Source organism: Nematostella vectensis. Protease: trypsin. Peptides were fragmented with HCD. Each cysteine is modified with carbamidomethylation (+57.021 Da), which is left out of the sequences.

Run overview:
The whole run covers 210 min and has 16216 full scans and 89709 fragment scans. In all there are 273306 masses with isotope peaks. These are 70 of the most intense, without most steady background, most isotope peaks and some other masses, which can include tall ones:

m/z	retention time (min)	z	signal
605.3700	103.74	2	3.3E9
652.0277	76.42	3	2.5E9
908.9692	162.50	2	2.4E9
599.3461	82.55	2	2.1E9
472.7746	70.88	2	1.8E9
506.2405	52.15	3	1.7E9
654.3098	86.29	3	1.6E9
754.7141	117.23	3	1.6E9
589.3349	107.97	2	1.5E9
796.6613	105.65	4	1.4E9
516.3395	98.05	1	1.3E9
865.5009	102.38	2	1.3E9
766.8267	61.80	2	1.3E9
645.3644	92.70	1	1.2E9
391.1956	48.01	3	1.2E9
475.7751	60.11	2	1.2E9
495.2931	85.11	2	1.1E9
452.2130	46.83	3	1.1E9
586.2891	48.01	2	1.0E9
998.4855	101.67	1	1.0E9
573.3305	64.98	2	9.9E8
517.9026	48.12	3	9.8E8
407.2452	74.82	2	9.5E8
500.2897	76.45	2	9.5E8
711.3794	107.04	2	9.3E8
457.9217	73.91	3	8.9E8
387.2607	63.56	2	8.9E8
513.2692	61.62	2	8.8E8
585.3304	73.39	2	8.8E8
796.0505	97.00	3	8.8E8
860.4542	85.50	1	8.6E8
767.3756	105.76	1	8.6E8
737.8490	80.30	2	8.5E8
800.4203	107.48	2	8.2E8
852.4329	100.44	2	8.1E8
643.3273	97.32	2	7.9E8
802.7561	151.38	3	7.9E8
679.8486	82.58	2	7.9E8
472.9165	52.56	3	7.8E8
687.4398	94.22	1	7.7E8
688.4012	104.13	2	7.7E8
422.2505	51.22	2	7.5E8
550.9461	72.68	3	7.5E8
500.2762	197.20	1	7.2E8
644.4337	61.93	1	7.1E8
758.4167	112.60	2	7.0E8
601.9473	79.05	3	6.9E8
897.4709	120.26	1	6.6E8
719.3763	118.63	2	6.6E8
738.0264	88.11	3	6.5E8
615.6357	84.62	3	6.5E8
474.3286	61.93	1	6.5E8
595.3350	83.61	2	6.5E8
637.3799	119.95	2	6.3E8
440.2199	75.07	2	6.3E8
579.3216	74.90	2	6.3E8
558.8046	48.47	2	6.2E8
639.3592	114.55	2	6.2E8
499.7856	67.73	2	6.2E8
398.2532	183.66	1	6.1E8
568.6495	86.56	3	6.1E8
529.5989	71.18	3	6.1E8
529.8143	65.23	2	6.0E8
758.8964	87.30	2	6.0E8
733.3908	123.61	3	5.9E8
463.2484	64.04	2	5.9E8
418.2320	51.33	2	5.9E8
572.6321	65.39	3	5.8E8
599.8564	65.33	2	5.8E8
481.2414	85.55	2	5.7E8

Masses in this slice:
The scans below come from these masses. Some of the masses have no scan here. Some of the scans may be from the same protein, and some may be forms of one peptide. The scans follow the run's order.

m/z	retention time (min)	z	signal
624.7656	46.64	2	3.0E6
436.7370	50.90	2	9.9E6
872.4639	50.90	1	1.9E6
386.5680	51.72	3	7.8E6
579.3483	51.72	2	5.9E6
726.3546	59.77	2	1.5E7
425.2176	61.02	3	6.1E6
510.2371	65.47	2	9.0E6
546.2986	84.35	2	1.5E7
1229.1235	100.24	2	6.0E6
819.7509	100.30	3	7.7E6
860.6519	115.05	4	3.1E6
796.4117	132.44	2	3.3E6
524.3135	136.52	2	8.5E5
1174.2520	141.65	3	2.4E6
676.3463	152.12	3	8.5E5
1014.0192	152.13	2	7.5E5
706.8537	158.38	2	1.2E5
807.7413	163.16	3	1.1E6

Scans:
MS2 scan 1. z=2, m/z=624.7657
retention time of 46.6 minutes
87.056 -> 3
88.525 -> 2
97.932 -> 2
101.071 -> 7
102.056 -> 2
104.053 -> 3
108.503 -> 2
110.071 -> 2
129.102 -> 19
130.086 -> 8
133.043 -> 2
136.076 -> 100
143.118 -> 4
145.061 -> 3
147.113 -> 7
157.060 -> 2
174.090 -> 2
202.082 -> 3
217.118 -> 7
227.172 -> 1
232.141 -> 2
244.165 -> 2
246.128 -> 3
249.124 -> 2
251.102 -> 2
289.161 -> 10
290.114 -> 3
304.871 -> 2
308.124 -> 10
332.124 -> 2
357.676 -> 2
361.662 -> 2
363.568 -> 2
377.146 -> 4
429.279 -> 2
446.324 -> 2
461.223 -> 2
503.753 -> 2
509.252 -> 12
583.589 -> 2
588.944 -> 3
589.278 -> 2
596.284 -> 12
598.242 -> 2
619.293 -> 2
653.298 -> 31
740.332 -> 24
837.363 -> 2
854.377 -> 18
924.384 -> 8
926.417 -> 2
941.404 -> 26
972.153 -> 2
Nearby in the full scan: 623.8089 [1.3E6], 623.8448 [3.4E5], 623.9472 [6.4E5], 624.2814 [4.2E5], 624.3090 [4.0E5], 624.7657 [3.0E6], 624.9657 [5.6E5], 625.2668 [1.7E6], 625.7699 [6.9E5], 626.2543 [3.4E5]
Top hit: SGYSNSGSGYGGR (0.99)
Fragment matches:
mz,ion
87.056,Imm-N
136.076,Imm-Y
145.061,b2
202.082,internal SN
232.141,y2
251.102,internal YS
289.161,y3
290.114,b3-H2O
308.124,b3
361.662,y8-H2O++
377.146,b4-H2O
509.252,y5
596.284,y6
653.298,y7
740.332,y8
837.363,y9-NH3
854.377,y9
924.384,y10-NH3
941.404,y10

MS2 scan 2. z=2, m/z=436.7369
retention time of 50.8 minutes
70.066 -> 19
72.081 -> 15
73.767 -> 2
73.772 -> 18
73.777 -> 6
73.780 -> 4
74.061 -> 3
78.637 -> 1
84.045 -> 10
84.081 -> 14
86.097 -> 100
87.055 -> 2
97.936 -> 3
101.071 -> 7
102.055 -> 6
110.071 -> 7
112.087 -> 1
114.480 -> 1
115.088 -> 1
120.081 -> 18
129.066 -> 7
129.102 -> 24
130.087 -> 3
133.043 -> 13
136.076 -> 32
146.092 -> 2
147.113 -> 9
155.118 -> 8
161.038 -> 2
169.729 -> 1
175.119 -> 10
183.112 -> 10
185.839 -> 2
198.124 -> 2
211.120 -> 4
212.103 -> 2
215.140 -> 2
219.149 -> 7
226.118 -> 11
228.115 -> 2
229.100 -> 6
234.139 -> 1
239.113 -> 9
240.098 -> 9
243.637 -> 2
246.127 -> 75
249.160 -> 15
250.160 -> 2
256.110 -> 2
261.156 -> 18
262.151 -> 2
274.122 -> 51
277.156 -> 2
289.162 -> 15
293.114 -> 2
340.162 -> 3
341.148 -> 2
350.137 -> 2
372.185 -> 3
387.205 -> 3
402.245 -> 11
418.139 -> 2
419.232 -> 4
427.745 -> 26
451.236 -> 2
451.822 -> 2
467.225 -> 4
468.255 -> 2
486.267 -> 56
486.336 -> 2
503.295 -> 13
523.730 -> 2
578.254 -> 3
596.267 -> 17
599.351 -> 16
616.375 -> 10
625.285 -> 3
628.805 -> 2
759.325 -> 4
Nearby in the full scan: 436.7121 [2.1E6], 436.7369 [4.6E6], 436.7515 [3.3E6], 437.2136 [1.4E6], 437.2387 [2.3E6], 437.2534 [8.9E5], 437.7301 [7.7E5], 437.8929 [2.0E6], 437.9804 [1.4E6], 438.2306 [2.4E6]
Top hit: CLIPQNK (0.90)
Fragment matches:
mz,ion
70.066,Imm-P
84.045,Imm-Q-NH3
84.081,Imm-K-NH3
86.097,Imm-L/I
87.055,Imm-N
101.071,Imm-Q
129.102,y1-H2O
130.087,y1-NH3
133.043,a1
147.113,y1
198.124,internal PQ-CO
226.118,internal PQ
243.637,y4++
246.127,a2
256.110,b2-H2O
261.156,y2
274.122,b2
340.162,internal PQN
372.185,y3-NH3
387.205,b3
468.255,y4-H2O
486.267,y4
599.351,y5

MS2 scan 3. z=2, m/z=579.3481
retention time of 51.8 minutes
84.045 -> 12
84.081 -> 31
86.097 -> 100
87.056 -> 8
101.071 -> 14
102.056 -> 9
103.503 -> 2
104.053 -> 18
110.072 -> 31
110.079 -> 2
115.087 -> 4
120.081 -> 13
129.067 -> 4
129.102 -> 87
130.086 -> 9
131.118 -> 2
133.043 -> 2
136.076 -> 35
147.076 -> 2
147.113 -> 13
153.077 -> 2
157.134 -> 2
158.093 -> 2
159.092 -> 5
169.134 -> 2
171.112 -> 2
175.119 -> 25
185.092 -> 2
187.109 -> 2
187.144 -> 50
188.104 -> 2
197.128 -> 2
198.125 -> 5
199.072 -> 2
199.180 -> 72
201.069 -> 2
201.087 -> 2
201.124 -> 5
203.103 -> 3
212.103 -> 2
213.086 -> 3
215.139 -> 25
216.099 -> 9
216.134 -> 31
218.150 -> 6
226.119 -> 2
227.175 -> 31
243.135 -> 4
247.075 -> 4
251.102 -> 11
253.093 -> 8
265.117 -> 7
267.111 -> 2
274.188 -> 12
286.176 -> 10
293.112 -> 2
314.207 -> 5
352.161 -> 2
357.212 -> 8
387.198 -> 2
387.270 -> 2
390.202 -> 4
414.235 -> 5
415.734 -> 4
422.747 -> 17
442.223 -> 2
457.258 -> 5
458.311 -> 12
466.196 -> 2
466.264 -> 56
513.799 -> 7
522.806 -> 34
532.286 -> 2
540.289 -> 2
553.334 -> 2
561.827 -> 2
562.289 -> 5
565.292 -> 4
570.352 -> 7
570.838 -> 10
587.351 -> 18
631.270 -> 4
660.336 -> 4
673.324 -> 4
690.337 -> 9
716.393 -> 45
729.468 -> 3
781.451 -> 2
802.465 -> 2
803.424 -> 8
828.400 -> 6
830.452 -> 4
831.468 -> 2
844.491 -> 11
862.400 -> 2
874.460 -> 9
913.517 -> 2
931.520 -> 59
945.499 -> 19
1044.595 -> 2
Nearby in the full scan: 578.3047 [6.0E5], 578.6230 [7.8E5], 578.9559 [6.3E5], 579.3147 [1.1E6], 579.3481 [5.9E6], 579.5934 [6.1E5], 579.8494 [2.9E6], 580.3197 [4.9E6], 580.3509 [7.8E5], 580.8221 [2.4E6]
Top hit: ILSKEEAVLR (0.99)
Fragment matches:
mz,ion
84.045,Imm-E-H2O
84.081,Imm-K-NH3
86.097,Imm-L/I
102.056,Imm-E
158.093,y1-NH3
171.112,internal AV
175.119,y1
198.125,internal SK-H2O
199.180,a2
201.087,internal EA
201.124,internal LS
216.134,internal SK
227.175,b2
286.176,b5++
314.207,b3
387.270,y3
414.235,y7-NH3++
422.747,y7++
457.258,y8-H2O++
458.311,y4
466.264,y8++
513.799,y9-H2O++
522.806,y9++
553.334,b5-H2O
570.838,precursor-NH3++
587.351,y5
716.393,y6
844.491,y7
913.517,y8-H2O
931.520,y8
1044.595,y9

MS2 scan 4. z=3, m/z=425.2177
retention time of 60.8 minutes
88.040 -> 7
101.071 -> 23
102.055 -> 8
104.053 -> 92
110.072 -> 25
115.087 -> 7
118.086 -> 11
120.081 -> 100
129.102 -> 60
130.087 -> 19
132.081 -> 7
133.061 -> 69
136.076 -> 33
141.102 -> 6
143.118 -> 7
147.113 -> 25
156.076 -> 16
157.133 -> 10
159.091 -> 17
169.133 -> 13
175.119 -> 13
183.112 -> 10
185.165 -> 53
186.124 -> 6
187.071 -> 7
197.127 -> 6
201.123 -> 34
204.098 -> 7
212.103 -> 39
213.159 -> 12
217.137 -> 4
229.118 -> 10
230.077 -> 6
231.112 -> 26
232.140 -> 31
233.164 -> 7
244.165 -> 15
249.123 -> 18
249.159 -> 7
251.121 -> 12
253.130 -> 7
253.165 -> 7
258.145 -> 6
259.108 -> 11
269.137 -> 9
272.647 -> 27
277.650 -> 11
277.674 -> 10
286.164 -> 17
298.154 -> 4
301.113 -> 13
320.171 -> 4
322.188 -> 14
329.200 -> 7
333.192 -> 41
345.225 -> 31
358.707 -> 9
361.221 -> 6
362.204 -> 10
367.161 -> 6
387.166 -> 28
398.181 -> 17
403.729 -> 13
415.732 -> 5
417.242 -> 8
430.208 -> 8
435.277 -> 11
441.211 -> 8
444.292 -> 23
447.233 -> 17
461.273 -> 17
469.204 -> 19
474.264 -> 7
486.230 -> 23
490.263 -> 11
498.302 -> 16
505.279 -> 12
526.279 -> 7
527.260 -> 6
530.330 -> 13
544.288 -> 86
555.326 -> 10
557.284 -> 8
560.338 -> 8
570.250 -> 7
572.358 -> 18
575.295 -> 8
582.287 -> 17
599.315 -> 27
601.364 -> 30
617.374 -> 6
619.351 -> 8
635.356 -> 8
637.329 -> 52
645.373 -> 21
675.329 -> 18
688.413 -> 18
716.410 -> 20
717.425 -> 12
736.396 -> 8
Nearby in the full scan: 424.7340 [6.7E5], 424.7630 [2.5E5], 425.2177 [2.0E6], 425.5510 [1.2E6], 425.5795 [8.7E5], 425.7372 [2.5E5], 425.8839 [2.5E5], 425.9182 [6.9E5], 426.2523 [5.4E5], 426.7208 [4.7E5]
Top hit: GKDNALMPNWK (0.99)
Fragment matches:
mz,ion
88.040,Imm-D
104.053,Imm-M
129.102,y1-H2O
130.087,y1-NH3
147.113,y1
159.091,Imm-W
186.124,b2
272.647,y4++
301.113,internal DNA
333.192,y2
398.181,internal PNW
430.208,y3-NH3
447.233,y3
469.204,b5-NH3
486.230,b5
526.279,y4-H2O
527.260,y4-NH3
544.288,y4
582.287,b6-NH3
599.315,b6
675.329,y5

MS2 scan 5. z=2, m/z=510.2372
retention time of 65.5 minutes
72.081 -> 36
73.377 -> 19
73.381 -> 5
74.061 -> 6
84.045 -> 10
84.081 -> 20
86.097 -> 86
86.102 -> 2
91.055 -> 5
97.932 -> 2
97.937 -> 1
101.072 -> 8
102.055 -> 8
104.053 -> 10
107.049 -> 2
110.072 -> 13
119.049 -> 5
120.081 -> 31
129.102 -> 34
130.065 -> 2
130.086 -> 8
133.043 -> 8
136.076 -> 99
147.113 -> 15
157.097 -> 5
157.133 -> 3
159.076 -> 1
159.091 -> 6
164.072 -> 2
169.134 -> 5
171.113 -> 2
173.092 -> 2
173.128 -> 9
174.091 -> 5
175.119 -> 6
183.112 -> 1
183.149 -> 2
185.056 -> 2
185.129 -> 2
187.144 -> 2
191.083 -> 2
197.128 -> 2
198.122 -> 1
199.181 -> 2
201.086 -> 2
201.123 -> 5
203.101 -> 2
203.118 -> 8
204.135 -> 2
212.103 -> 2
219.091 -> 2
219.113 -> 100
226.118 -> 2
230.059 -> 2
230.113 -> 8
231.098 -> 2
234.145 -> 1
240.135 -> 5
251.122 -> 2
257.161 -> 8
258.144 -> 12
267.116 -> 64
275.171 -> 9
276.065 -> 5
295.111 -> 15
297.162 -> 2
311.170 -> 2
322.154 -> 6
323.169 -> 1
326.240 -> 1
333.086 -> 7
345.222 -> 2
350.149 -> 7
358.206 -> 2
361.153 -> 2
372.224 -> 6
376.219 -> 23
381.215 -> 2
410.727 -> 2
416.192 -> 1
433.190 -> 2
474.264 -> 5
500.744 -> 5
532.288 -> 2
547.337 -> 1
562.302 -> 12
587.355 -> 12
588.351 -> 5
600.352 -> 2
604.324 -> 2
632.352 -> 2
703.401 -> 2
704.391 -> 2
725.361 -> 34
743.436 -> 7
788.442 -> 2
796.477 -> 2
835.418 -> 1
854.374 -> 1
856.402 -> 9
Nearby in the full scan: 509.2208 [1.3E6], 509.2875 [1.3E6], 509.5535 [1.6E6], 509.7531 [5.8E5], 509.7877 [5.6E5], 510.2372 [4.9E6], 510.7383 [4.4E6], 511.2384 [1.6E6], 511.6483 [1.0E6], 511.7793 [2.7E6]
Top hit: YMYWTQK (0.99)
Fragment matches:
mz,ion
74.061,Imm-T
84.045,Imm-Q-NH3
84.081,Imm-K-NH3
101.072,Imm-Q
104.053,Imm-M
129.102,y1-H2O
130.086,y1-NH3
136.076,Imm-Y
147.113,y1
159.091,Imm-W
257.161,y2-H2O
258.144,y2-NH3
267.116,a2
275.171,y2
295.111,b2
358.206,y3-H2O
376.219,y3
416.192,internal WTQ
562.302,y4
725.361,y5
856.402,y6

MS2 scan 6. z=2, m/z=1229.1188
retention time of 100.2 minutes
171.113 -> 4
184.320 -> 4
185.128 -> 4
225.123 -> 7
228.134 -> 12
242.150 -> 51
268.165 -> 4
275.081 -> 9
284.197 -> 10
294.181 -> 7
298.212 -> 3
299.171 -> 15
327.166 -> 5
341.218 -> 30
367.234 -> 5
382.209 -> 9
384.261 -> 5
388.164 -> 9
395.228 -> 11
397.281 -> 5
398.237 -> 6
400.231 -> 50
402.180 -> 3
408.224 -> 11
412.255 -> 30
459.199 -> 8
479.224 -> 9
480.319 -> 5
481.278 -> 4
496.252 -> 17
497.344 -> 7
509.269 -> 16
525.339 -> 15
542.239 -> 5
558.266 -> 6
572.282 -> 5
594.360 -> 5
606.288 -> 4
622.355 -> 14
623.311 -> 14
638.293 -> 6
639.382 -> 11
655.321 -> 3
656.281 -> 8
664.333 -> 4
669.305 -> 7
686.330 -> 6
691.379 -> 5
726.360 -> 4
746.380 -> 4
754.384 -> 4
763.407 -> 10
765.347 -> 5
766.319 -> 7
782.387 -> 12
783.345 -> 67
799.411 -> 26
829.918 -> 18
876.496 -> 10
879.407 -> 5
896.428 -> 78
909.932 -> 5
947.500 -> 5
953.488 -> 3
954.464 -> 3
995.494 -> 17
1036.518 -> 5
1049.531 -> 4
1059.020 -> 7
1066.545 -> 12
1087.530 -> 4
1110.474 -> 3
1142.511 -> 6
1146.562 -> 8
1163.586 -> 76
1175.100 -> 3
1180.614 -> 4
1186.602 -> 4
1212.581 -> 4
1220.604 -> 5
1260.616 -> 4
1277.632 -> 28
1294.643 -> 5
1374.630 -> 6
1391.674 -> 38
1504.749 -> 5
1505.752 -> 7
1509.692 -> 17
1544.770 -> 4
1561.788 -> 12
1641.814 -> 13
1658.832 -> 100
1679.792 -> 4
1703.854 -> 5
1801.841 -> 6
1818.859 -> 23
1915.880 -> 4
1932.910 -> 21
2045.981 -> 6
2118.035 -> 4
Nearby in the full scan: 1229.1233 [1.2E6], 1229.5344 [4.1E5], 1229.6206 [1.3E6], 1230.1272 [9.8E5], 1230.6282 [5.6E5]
Top hit: LQVALNCPGINNPAVICNTNFK (0.99)
Fragment matches:
mz,ion
171.113,internal VA
185.128,internal AL
225.123,b2-NH3
228.134,internal QV
242.150,b2
268.165,internal PGI
275.081,internal NC
284.197,internal VAL
294.181,y2
299.171,internal QVA
341.218,b3
382.209,internal PGIN
384.261,a4
388.164,internal LNC
395.228,b4-NH3
398.237,internal VALN
408.224,y3
412.255,b4
459.199,internal ALNC
496.252,internal PGINN
497.344,a5
509.269,y4
525.339,b5
606.288,y5-NH3
622.355,b6-NH3
623.311,y5
639.382,b6
655.321,internal PAVICN
766.319,y6-NH3
782.387,b7-NH3
783.345,y6
799.411,b7
829.918,y15++
879.407,y7-NH3
896.428,y7
909.932,y16++
953.488,b9
995.494,y8
1059.020,y19++
1146.562,y10-NH3
1163.586,y10
1180.614,b11
1220.604,precursor-NH3++
1277.632,y11
1391.674,y12
1504.749,y13
1505.752,y13 isotope
1641.814,y15-NH3
1658.832,y15
1801.841,y16-NH3
1818.859,y16
1915.880,y17-NH3
1932.910,y17
2045.981,y18

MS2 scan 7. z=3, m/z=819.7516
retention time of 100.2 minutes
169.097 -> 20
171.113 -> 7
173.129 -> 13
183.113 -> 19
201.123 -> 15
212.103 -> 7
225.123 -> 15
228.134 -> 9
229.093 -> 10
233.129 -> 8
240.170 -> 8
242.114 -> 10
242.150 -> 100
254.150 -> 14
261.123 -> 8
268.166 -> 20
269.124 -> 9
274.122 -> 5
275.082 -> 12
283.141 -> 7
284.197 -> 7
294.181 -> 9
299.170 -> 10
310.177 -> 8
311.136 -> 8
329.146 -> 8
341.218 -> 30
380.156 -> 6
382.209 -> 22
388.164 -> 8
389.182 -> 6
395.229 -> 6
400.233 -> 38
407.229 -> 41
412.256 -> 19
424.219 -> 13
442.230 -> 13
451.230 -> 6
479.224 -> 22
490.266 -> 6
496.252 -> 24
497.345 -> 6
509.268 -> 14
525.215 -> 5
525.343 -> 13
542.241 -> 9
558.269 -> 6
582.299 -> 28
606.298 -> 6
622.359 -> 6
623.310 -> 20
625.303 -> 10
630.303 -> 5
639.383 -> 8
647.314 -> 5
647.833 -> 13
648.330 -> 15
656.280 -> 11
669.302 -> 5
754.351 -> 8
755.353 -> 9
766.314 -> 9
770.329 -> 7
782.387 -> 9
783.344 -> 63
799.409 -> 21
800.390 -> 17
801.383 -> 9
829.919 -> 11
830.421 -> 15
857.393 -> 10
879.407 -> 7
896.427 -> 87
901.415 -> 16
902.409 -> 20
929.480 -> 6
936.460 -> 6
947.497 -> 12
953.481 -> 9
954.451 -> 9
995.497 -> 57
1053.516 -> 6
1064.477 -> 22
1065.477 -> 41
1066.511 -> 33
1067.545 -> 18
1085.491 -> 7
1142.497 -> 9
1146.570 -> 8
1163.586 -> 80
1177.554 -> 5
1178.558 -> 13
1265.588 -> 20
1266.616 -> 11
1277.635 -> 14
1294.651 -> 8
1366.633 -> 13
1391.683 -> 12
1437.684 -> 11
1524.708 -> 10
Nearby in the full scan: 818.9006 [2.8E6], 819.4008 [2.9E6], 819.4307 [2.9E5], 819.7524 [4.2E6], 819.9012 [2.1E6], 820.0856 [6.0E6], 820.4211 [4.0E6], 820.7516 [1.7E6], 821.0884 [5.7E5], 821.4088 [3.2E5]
Same neutral mass as scan 6, in a different charge state and at about the same time. Recurring here: that scan's y4, y5, y6, y7, y8, y10, y11 and y15++.
Top hit: LQVALNCPGINNPAVICNTNFK (0.99)
Fragment matches:
mz,ion
169.097,internal PA
171.113,internal VA
212.103,internal NP
225.123,b2-NH3
228.134,internal QV
229.093,internal NN
242.150,b2
268.166,internal PGI
274.122,internal IC
275.082,internal NC
283.141,internal NPA
284.197,internal VAL
294.181,y2
299.170,internal QVA
341.218,b3
382.209,internal PGIN
388.164,internal LNC
395.229,b4-NH3
412.256,b4
496.252,internal PGINN
497.345,a5
509.268,y4
525.343,b5
582.299,y10++
622.359,b6-NH3
623.310,y5
630.303,y11-H2O++
639.383,b6
766.314,y6-NH3
782.387,b7-NH3
783.344,y6
799.409,b7
829.919,y15++
830.421,y15++ isotope
879.407,y7-NH3
896.427,y7
901.415,y16-NH3++
936.460,b9-NH3
953.481,b9
995.497,y8
1146.570,y10-NH3
1163.586,y10
1277.635,y11
1294.651,b12

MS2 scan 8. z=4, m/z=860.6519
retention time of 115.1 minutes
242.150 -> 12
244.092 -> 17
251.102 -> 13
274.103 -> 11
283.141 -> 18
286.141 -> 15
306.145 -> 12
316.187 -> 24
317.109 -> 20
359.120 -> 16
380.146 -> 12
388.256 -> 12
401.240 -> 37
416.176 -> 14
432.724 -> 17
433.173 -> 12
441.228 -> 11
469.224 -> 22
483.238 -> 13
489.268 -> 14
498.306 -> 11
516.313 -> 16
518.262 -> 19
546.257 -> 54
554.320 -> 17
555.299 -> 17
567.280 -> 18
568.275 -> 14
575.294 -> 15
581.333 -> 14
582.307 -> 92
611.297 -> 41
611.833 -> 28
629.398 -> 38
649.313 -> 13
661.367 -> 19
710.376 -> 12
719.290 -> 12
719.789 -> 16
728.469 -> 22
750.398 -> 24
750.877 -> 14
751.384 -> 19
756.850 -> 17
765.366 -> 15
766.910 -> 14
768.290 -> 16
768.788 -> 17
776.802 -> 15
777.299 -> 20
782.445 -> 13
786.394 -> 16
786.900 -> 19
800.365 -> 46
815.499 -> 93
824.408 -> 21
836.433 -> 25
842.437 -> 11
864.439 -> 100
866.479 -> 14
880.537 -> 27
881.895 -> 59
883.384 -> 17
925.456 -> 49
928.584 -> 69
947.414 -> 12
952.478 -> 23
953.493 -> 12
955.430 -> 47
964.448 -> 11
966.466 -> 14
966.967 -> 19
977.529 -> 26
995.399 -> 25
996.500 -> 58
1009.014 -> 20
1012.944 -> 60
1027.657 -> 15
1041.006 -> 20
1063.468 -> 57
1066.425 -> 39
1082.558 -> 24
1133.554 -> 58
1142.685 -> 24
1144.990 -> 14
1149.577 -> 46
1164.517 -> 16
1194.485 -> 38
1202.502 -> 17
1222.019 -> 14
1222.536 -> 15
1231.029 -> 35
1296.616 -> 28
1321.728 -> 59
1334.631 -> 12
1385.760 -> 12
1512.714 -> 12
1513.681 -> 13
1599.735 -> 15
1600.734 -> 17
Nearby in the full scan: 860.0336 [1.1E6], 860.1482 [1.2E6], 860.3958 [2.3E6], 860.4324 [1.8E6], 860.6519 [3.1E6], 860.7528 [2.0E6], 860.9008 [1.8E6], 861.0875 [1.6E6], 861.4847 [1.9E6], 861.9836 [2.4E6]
Top hit: VTMHLPANIGDYTDFYSSEYHATNVGTMFR selected as M+2 (0.90)
Fragment matches:
mz,ion
251.102,internal YS
283.141,internal PAN
286.141,internal IGD
380.146,internal DYT
432.724,b8++
441.228,a4
469.224,b4
483.238,internal TMHL
489.268,b9++
567.280,y10++
568.275,internal PANIGD
575.294,b11++
582.307,b5
611.297,y5
750.398,b7
756.850,y13++
800.365,y14++
824.408,y7
864.439,b8
881.895,y15++
925.456,y8
955.430,y16++
977.529,b9
996.500,y9
1012.944,y17++
1063.468,y18++
1133.554,y10
1144.990,y19++
1149.577,b11
1202.502,y20++
1222.019,y21-H2O++
1231.029,y21++
1296.616,y11
1599.735,y14
1600.734,y14 isotope

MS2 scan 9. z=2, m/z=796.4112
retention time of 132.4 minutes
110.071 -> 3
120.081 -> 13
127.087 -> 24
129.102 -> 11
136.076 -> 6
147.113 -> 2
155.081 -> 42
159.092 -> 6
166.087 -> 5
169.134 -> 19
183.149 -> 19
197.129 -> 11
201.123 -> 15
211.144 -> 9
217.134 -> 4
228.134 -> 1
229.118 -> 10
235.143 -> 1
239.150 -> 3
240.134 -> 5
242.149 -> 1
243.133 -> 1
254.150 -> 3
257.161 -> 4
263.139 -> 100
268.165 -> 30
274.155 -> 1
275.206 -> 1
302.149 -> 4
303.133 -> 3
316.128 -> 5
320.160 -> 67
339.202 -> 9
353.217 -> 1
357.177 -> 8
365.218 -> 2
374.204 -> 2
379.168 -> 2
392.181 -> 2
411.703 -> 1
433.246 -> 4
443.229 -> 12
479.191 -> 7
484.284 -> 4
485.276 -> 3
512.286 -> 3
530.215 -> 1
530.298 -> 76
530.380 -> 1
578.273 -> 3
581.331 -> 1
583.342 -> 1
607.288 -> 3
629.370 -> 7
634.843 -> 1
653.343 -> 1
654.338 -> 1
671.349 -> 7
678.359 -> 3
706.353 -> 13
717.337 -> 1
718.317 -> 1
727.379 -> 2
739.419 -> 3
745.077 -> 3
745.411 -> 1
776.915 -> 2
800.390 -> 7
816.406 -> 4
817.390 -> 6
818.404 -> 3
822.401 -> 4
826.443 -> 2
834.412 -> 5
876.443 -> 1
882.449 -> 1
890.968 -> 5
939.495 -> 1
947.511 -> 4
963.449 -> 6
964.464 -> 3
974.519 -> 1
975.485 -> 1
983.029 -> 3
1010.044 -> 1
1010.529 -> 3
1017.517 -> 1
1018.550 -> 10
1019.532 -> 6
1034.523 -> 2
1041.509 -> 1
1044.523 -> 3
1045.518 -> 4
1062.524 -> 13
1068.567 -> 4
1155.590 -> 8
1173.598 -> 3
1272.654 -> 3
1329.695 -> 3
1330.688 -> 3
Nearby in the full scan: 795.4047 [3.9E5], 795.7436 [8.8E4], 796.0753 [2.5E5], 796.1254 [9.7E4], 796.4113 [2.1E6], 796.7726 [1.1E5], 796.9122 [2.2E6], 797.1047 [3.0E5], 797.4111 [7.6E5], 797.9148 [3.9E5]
Top hit: DIQKWEYVPLGPF (0.99)
Fragment matches:
mz,ion
120.081,Imm-F
127.087,internal GP-CO
136.076,Imm-Y
155.081,internal GP
159.092,Imm-W
166.087,y1
169.134,internal VP-CO
183.149,internal PL-CO
197.129,internal VP
201.123,a2
211.144,internal PL
229.118,b2
242.149,internal IQ
257.161,internal QK
263.139,y2
268.165,internal PLG
302.149,y3-H2O
316.128,internal WE
320.160,y3
357.177,b3
365.218,internal PLGP
392.181,b6-NH3++
433.246,y4
479.191,internal WEY
485.276,b4
530.298,y5
607.288,internal KWEY
629.370,y6
653.343,b5-H2O
671.349,b5
800.390,b6
963.449,b7
1034.523,a8
1044.523,b8-H2O
1045.518,b8-NH3
1062.524,b8
1272.654,b10
1329.695,b11
1330.688,b11 isotope

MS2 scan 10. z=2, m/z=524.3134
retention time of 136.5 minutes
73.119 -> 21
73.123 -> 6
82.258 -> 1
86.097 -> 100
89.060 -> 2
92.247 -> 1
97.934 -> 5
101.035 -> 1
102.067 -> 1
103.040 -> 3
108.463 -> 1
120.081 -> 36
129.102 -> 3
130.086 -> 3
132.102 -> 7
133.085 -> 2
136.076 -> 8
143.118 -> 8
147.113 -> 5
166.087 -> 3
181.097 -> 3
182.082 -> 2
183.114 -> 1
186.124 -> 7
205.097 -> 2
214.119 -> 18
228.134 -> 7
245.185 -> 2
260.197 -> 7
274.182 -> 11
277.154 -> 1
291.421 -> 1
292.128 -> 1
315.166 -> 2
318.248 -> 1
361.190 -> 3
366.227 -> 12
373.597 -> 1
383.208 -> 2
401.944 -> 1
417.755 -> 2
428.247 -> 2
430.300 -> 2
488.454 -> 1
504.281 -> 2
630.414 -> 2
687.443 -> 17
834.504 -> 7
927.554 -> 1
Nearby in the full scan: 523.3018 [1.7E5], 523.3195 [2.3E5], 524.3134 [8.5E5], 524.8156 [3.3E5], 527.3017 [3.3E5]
Top hit: [+43.0058]-GLFGSIGIIK (0.85)
Fragment matches:
mz,ion
86.097,Imm-L/I
101.035,b1
120.081,Imm-F
129.102,y1-H2O
130.086,y1-NH3
147.113,y1
186.124,a2
205.097,internal FG
214.119,b2
260.197,y2
292.128,internal FGS
315.166,internal GSIG
361.190,b3
417.755,y8++
430.300,y4
630.414,y6
687.443,y7
834.504,y8

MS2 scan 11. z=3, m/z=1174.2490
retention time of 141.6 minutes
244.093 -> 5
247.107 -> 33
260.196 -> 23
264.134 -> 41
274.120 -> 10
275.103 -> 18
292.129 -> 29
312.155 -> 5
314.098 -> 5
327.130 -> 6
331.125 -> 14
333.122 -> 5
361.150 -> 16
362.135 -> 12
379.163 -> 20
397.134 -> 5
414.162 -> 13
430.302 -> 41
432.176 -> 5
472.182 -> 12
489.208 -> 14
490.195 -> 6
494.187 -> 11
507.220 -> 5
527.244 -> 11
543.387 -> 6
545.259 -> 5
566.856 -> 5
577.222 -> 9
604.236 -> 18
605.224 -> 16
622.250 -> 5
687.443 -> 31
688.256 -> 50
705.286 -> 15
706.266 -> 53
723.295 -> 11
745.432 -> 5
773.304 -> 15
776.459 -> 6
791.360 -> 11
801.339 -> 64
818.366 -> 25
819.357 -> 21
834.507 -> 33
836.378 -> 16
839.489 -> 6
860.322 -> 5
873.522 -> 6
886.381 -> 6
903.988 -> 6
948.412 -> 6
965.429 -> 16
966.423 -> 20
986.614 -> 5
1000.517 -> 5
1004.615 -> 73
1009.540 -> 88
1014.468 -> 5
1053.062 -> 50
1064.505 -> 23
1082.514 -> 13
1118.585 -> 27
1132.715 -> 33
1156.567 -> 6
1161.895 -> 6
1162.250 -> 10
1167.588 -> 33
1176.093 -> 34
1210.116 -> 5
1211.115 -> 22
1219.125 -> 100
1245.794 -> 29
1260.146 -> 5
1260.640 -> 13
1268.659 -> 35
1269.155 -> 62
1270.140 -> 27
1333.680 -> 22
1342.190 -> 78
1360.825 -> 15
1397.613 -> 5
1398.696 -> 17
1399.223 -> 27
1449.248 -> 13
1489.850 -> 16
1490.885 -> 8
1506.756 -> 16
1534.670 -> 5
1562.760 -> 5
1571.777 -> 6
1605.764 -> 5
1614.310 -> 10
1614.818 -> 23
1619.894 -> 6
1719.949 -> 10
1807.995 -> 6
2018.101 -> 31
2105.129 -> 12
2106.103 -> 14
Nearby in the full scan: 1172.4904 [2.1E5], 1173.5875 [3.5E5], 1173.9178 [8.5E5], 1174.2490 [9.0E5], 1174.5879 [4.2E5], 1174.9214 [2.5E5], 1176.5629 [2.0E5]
Top hit: QYSQDTIFVSNMSPNSTEEDIKGLFGSIGIIK selected as M+2 (0.99)
Fragment matches:
mz,ion
244.093,internal QD
260.196,y2
264.134,a2
274.120,b2-H2O
275.103,b2-NH3
292.129,b2
331.125,internal SQD
333.122,internal SNM
361.150,b3-H2O
362.135,b3-NH3
379.163,b3
430.302,y4
432.176,internal SQDT
489.208,b4-H2O
490.195,b4-NH3
494.187,internal YSQD
507.220,b4
543.387,y5
566.856,y11++
604.236,b5-H2O
605.224,b5-NH3
622.250,b5
687.443,y7
705.286,b6-H2O
706.266,b6-NH3
723.295,b6
745.432,y14++
818.366,b7-H2O
819.357,b7-NH3
834.507,y8
836.378,b7
903.988,y17++
965.429,b8-H2O
966.423,b8-NH3
986.614,y10-H2O
1004.615,y10
1009.540,y19++
1053.062,y20++
1064.505,b9-H2O
1082.514,b9
1118.585,y21++
1132.715,y11
1167.588,precursor-H2O+++
1210.116,y23-H2O++
1219.125,y23++
1245.794,y12
1260.146,y24-NH3++
1260.640,y24-NH3++ isotope
1268.659,y24++
1269.155,y24++ isotope
1333.680,y25-NH3++
1342.190,y25++
1360.825,y13
1397.613,b12-NH3
1449.248,y27++
1489.850,y14
1506.756,y28++
1614.310,y30++
1614.818,y30++ isotope
1719.949,y16
2018.101,y19
2105.129,y20

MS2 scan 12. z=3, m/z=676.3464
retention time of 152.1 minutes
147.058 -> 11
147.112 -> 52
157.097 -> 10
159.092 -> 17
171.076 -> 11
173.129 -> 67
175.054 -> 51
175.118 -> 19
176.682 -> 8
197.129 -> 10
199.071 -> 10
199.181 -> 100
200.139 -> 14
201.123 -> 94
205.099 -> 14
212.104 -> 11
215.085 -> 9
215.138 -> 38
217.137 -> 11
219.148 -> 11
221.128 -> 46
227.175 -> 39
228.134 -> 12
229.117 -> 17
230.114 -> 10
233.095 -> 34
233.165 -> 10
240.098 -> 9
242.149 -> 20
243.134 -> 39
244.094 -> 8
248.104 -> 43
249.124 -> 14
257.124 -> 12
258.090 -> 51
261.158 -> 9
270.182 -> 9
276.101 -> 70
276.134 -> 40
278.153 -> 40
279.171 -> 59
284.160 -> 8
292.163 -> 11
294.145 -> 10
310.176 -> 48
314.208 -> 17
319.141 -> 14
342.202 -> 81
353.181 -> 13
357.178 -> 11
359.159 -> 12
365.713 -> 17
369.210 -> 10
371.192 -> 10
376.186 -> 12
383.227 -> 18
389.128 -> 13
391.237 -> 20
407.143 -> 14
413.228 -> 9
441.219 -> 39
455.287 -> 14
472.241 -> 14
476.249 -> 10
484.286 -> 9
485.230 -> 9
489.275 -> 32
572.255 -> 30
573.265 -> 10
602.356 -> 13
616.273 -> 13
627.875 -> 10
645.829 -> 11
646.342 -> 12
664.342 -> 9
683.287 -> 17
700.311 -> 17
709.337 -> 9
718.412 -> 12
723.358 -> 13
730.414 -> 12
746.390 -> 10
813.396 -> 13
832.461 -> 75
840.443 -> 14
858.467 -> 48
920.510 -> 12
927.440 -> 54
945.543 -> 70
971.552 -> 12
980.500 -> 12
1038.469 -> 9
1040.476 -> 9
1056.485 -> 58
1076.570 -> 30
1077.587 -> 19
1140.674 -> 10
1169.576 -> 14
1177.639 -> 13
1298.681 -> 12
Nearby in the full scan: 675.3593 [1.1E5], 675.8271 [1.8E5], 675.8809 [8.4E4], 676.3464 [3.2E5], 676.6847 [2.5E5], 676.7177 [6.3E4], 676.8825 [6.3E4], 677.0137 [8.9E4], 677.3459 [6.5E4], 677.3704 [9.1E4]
Top hit: ILDLFQQIENLQMMYK (0.90)
Fragment matches:
mz,ion
147.112,y1
199.181,a2
227.175,b2
292.163,y2-H2O
310.176,y2
314.208,a3
342.202,b3
353.181,internal QIE-H2O
357.178,internal IEN
371.192,internal QIE
376.186,internal DLF
441.219,y3
455.287,b4
572.255,y4
602.356,b5
683.287,y5-NH3
700.311,y5
730.414,b6
813.396,y6
858.467,b7
927.440,y7
971.552,b8
1038.469,y8-H2O
1056.485,y8
1169.576,y9

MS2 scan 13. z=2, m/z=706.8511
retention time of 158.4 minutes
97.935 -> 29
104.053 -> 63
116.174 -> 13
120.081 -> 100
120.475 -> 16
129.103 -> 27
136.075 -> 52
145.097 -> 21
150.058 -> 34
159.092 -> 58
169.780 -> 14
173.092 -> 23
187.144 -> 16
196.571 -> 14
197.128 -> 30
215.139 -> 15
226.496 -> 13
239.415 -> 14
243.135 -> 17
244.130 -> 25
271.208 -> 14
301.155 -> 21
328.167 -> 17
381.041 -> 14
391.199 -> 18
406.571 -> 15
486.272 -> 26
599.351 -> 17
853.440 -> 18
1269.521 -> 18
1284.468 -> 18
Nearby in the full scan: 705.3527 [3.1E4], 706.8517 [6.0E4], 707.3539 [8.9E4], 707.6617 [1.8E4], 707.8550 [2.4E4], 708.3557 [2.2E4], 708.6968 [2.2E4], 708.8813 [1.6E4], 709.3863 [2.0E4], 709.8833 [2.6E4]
Top hit: unassigned

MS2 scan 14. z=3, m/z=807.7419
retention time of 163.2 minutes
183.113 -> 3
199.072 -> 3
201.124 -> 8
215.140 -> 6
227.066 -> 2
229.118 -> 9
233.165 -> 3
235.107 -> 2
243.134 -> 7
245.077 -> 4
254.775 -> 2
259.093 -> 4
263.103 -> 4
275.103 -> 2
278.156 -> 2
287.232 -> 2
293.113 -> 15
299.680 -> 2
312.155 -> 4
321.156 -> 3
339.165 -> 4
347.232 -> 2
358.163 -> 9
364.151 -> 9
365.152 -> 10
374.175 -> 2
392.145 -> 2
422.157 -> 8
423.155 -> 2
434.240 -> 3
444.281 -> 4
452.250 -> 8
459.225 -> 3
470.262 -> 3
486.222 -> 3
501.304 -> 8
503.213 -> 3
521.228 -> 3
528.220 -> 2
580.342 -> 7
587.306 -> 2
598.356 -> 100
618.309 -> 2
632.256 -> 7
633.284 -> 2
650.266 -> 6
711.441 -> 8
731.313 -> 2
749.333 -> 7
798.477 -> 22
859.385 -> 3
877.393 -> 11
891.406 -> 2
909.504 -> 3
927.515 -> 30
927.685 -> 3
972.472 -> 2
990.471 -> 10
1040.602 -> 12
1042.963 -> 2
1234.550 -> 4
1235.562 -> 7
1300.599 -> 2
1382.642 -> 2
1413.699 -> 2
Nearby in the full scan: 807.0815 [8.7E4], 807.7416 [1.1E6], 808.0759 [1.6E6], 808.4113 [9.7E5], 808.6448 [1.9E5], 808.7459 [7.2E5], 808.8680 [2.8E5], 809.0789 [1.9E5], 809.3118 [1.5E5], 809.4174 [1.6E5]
Top hit: EVYEEVGAIEDFIESLPGPSLK (0.99)
Fragment matches:
mz,ion
201.124,a2
215.140,internal IE-CO
227.066,internal ED-H2O
229.118,b2
235.107,internal DF-CO
243.134,internal IE
245.077,internal ED
259.093,internal EE
263.103,internal DF
275.103,internal YE-H2O
293.113,internal YE
299.680,y6++
339.165,internal PGPS
347.232,y3
358.163,internal EEV
374.175,b3-H2O
392.145,internal EDF
422.157,internal YEE
444.281,y4
452.250,internal PGPSL
501.304,y5
503.213,b4-H2O
521.228,b4
580.342,y6-H2O
598.356,y6
632.256,b5-H2O
650.266,b5
711.441,y7
749.333,b6
798.477,y8
859.385,b8-H2O
877.393,b8
909.504,y9-H2O
927.515,y9
972.472,b9-H2O
990.471,b9
1040.602,y10
1234.550,b11

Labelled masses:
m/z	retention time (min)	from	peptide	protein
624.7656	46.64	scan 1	SGYSNSGSGYGGR	Uncharacterized protein (A7RF99)
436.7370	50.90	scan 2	CLIPQNK	Fumarylacetoacetase (A7RY01)
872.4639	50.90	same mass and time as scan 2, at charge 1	CLIPQNK	Fumarylacetoacetase (A7RY01)
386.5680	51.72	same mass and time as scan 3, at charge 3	ILSKEEAVLR	Fumarylacetoacetase (A7RY01)
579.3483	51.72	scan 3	ILSKEEAVLR	Fumarylacetoacetase (A7RY01)
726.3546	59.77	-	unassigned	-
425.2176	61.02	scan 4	GKDNALMPNWK	Fumarylacetoacetase (A7RY01)
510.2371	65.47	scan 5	YMYWTQK	Fumarylacetoacetase (A7RY01)
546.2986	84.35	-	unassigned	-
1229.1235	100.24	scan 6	LQVALNCPGINNPAVICNTNFK	Fumarylacetoacetase (A7RY01)
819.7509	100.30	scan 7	LQVALNCPGINNPAVICNTNFK	Fumarylacetoacetase (A7RY01)
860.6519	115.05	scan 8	VTMHLPANIGDYTDFYSSEYHATNVGTMFR selected as M+2	Fumarylacetoacetase (A7RY01)
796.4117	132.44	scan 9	DIQKWEYVPLGPF	Fumarylacetoacetase (A7RY01)
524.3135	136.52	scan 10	[+43.0058]-GLFGSIGIIK	Uncharacterized protein (A7RF99)
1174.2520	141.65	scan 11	QYSQDTIFVSNMSPNSTEEDIKGLFGSIGIIK selected as M+2	Uncharacterized protein (A7RF99)
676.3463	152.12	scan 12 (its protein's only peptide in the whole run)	ILDLFQQIENLQMMYK	Gamma-soluble NSF attachment protein (A7SHU4) (rests on one peptide)
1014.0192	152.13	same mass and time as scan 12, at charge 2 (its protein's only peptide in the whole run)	ILDLFQQIENLQMMYK	Gamma-soluble NSF attachment protein (A7SHU4) (rests on one peptide)
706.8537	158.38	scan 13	unassigned	-
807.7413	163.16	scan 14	EVYEEVGAIEDFIESLPGPSLK	GST N-terminal domain-containing protein (A7SC76)

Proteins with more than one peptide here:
- Scans 1, 10 and 11: 3 peptides of Uncharacterized protein (NEMVEDRAFT_v1g237806, A7RF99). These scans cover residues 195-207 and 216-247 of its 441 residues.
- Scans 2, 3, 4, 5, 6, 7, 8 and 9: 7 peptides of Fumarylacetoacetase (NEMVEDRAFT_v1g241460, A7RY01). These scans cover residues 88-97, 106-153, 238-250 and 299-327 of its 418 residues.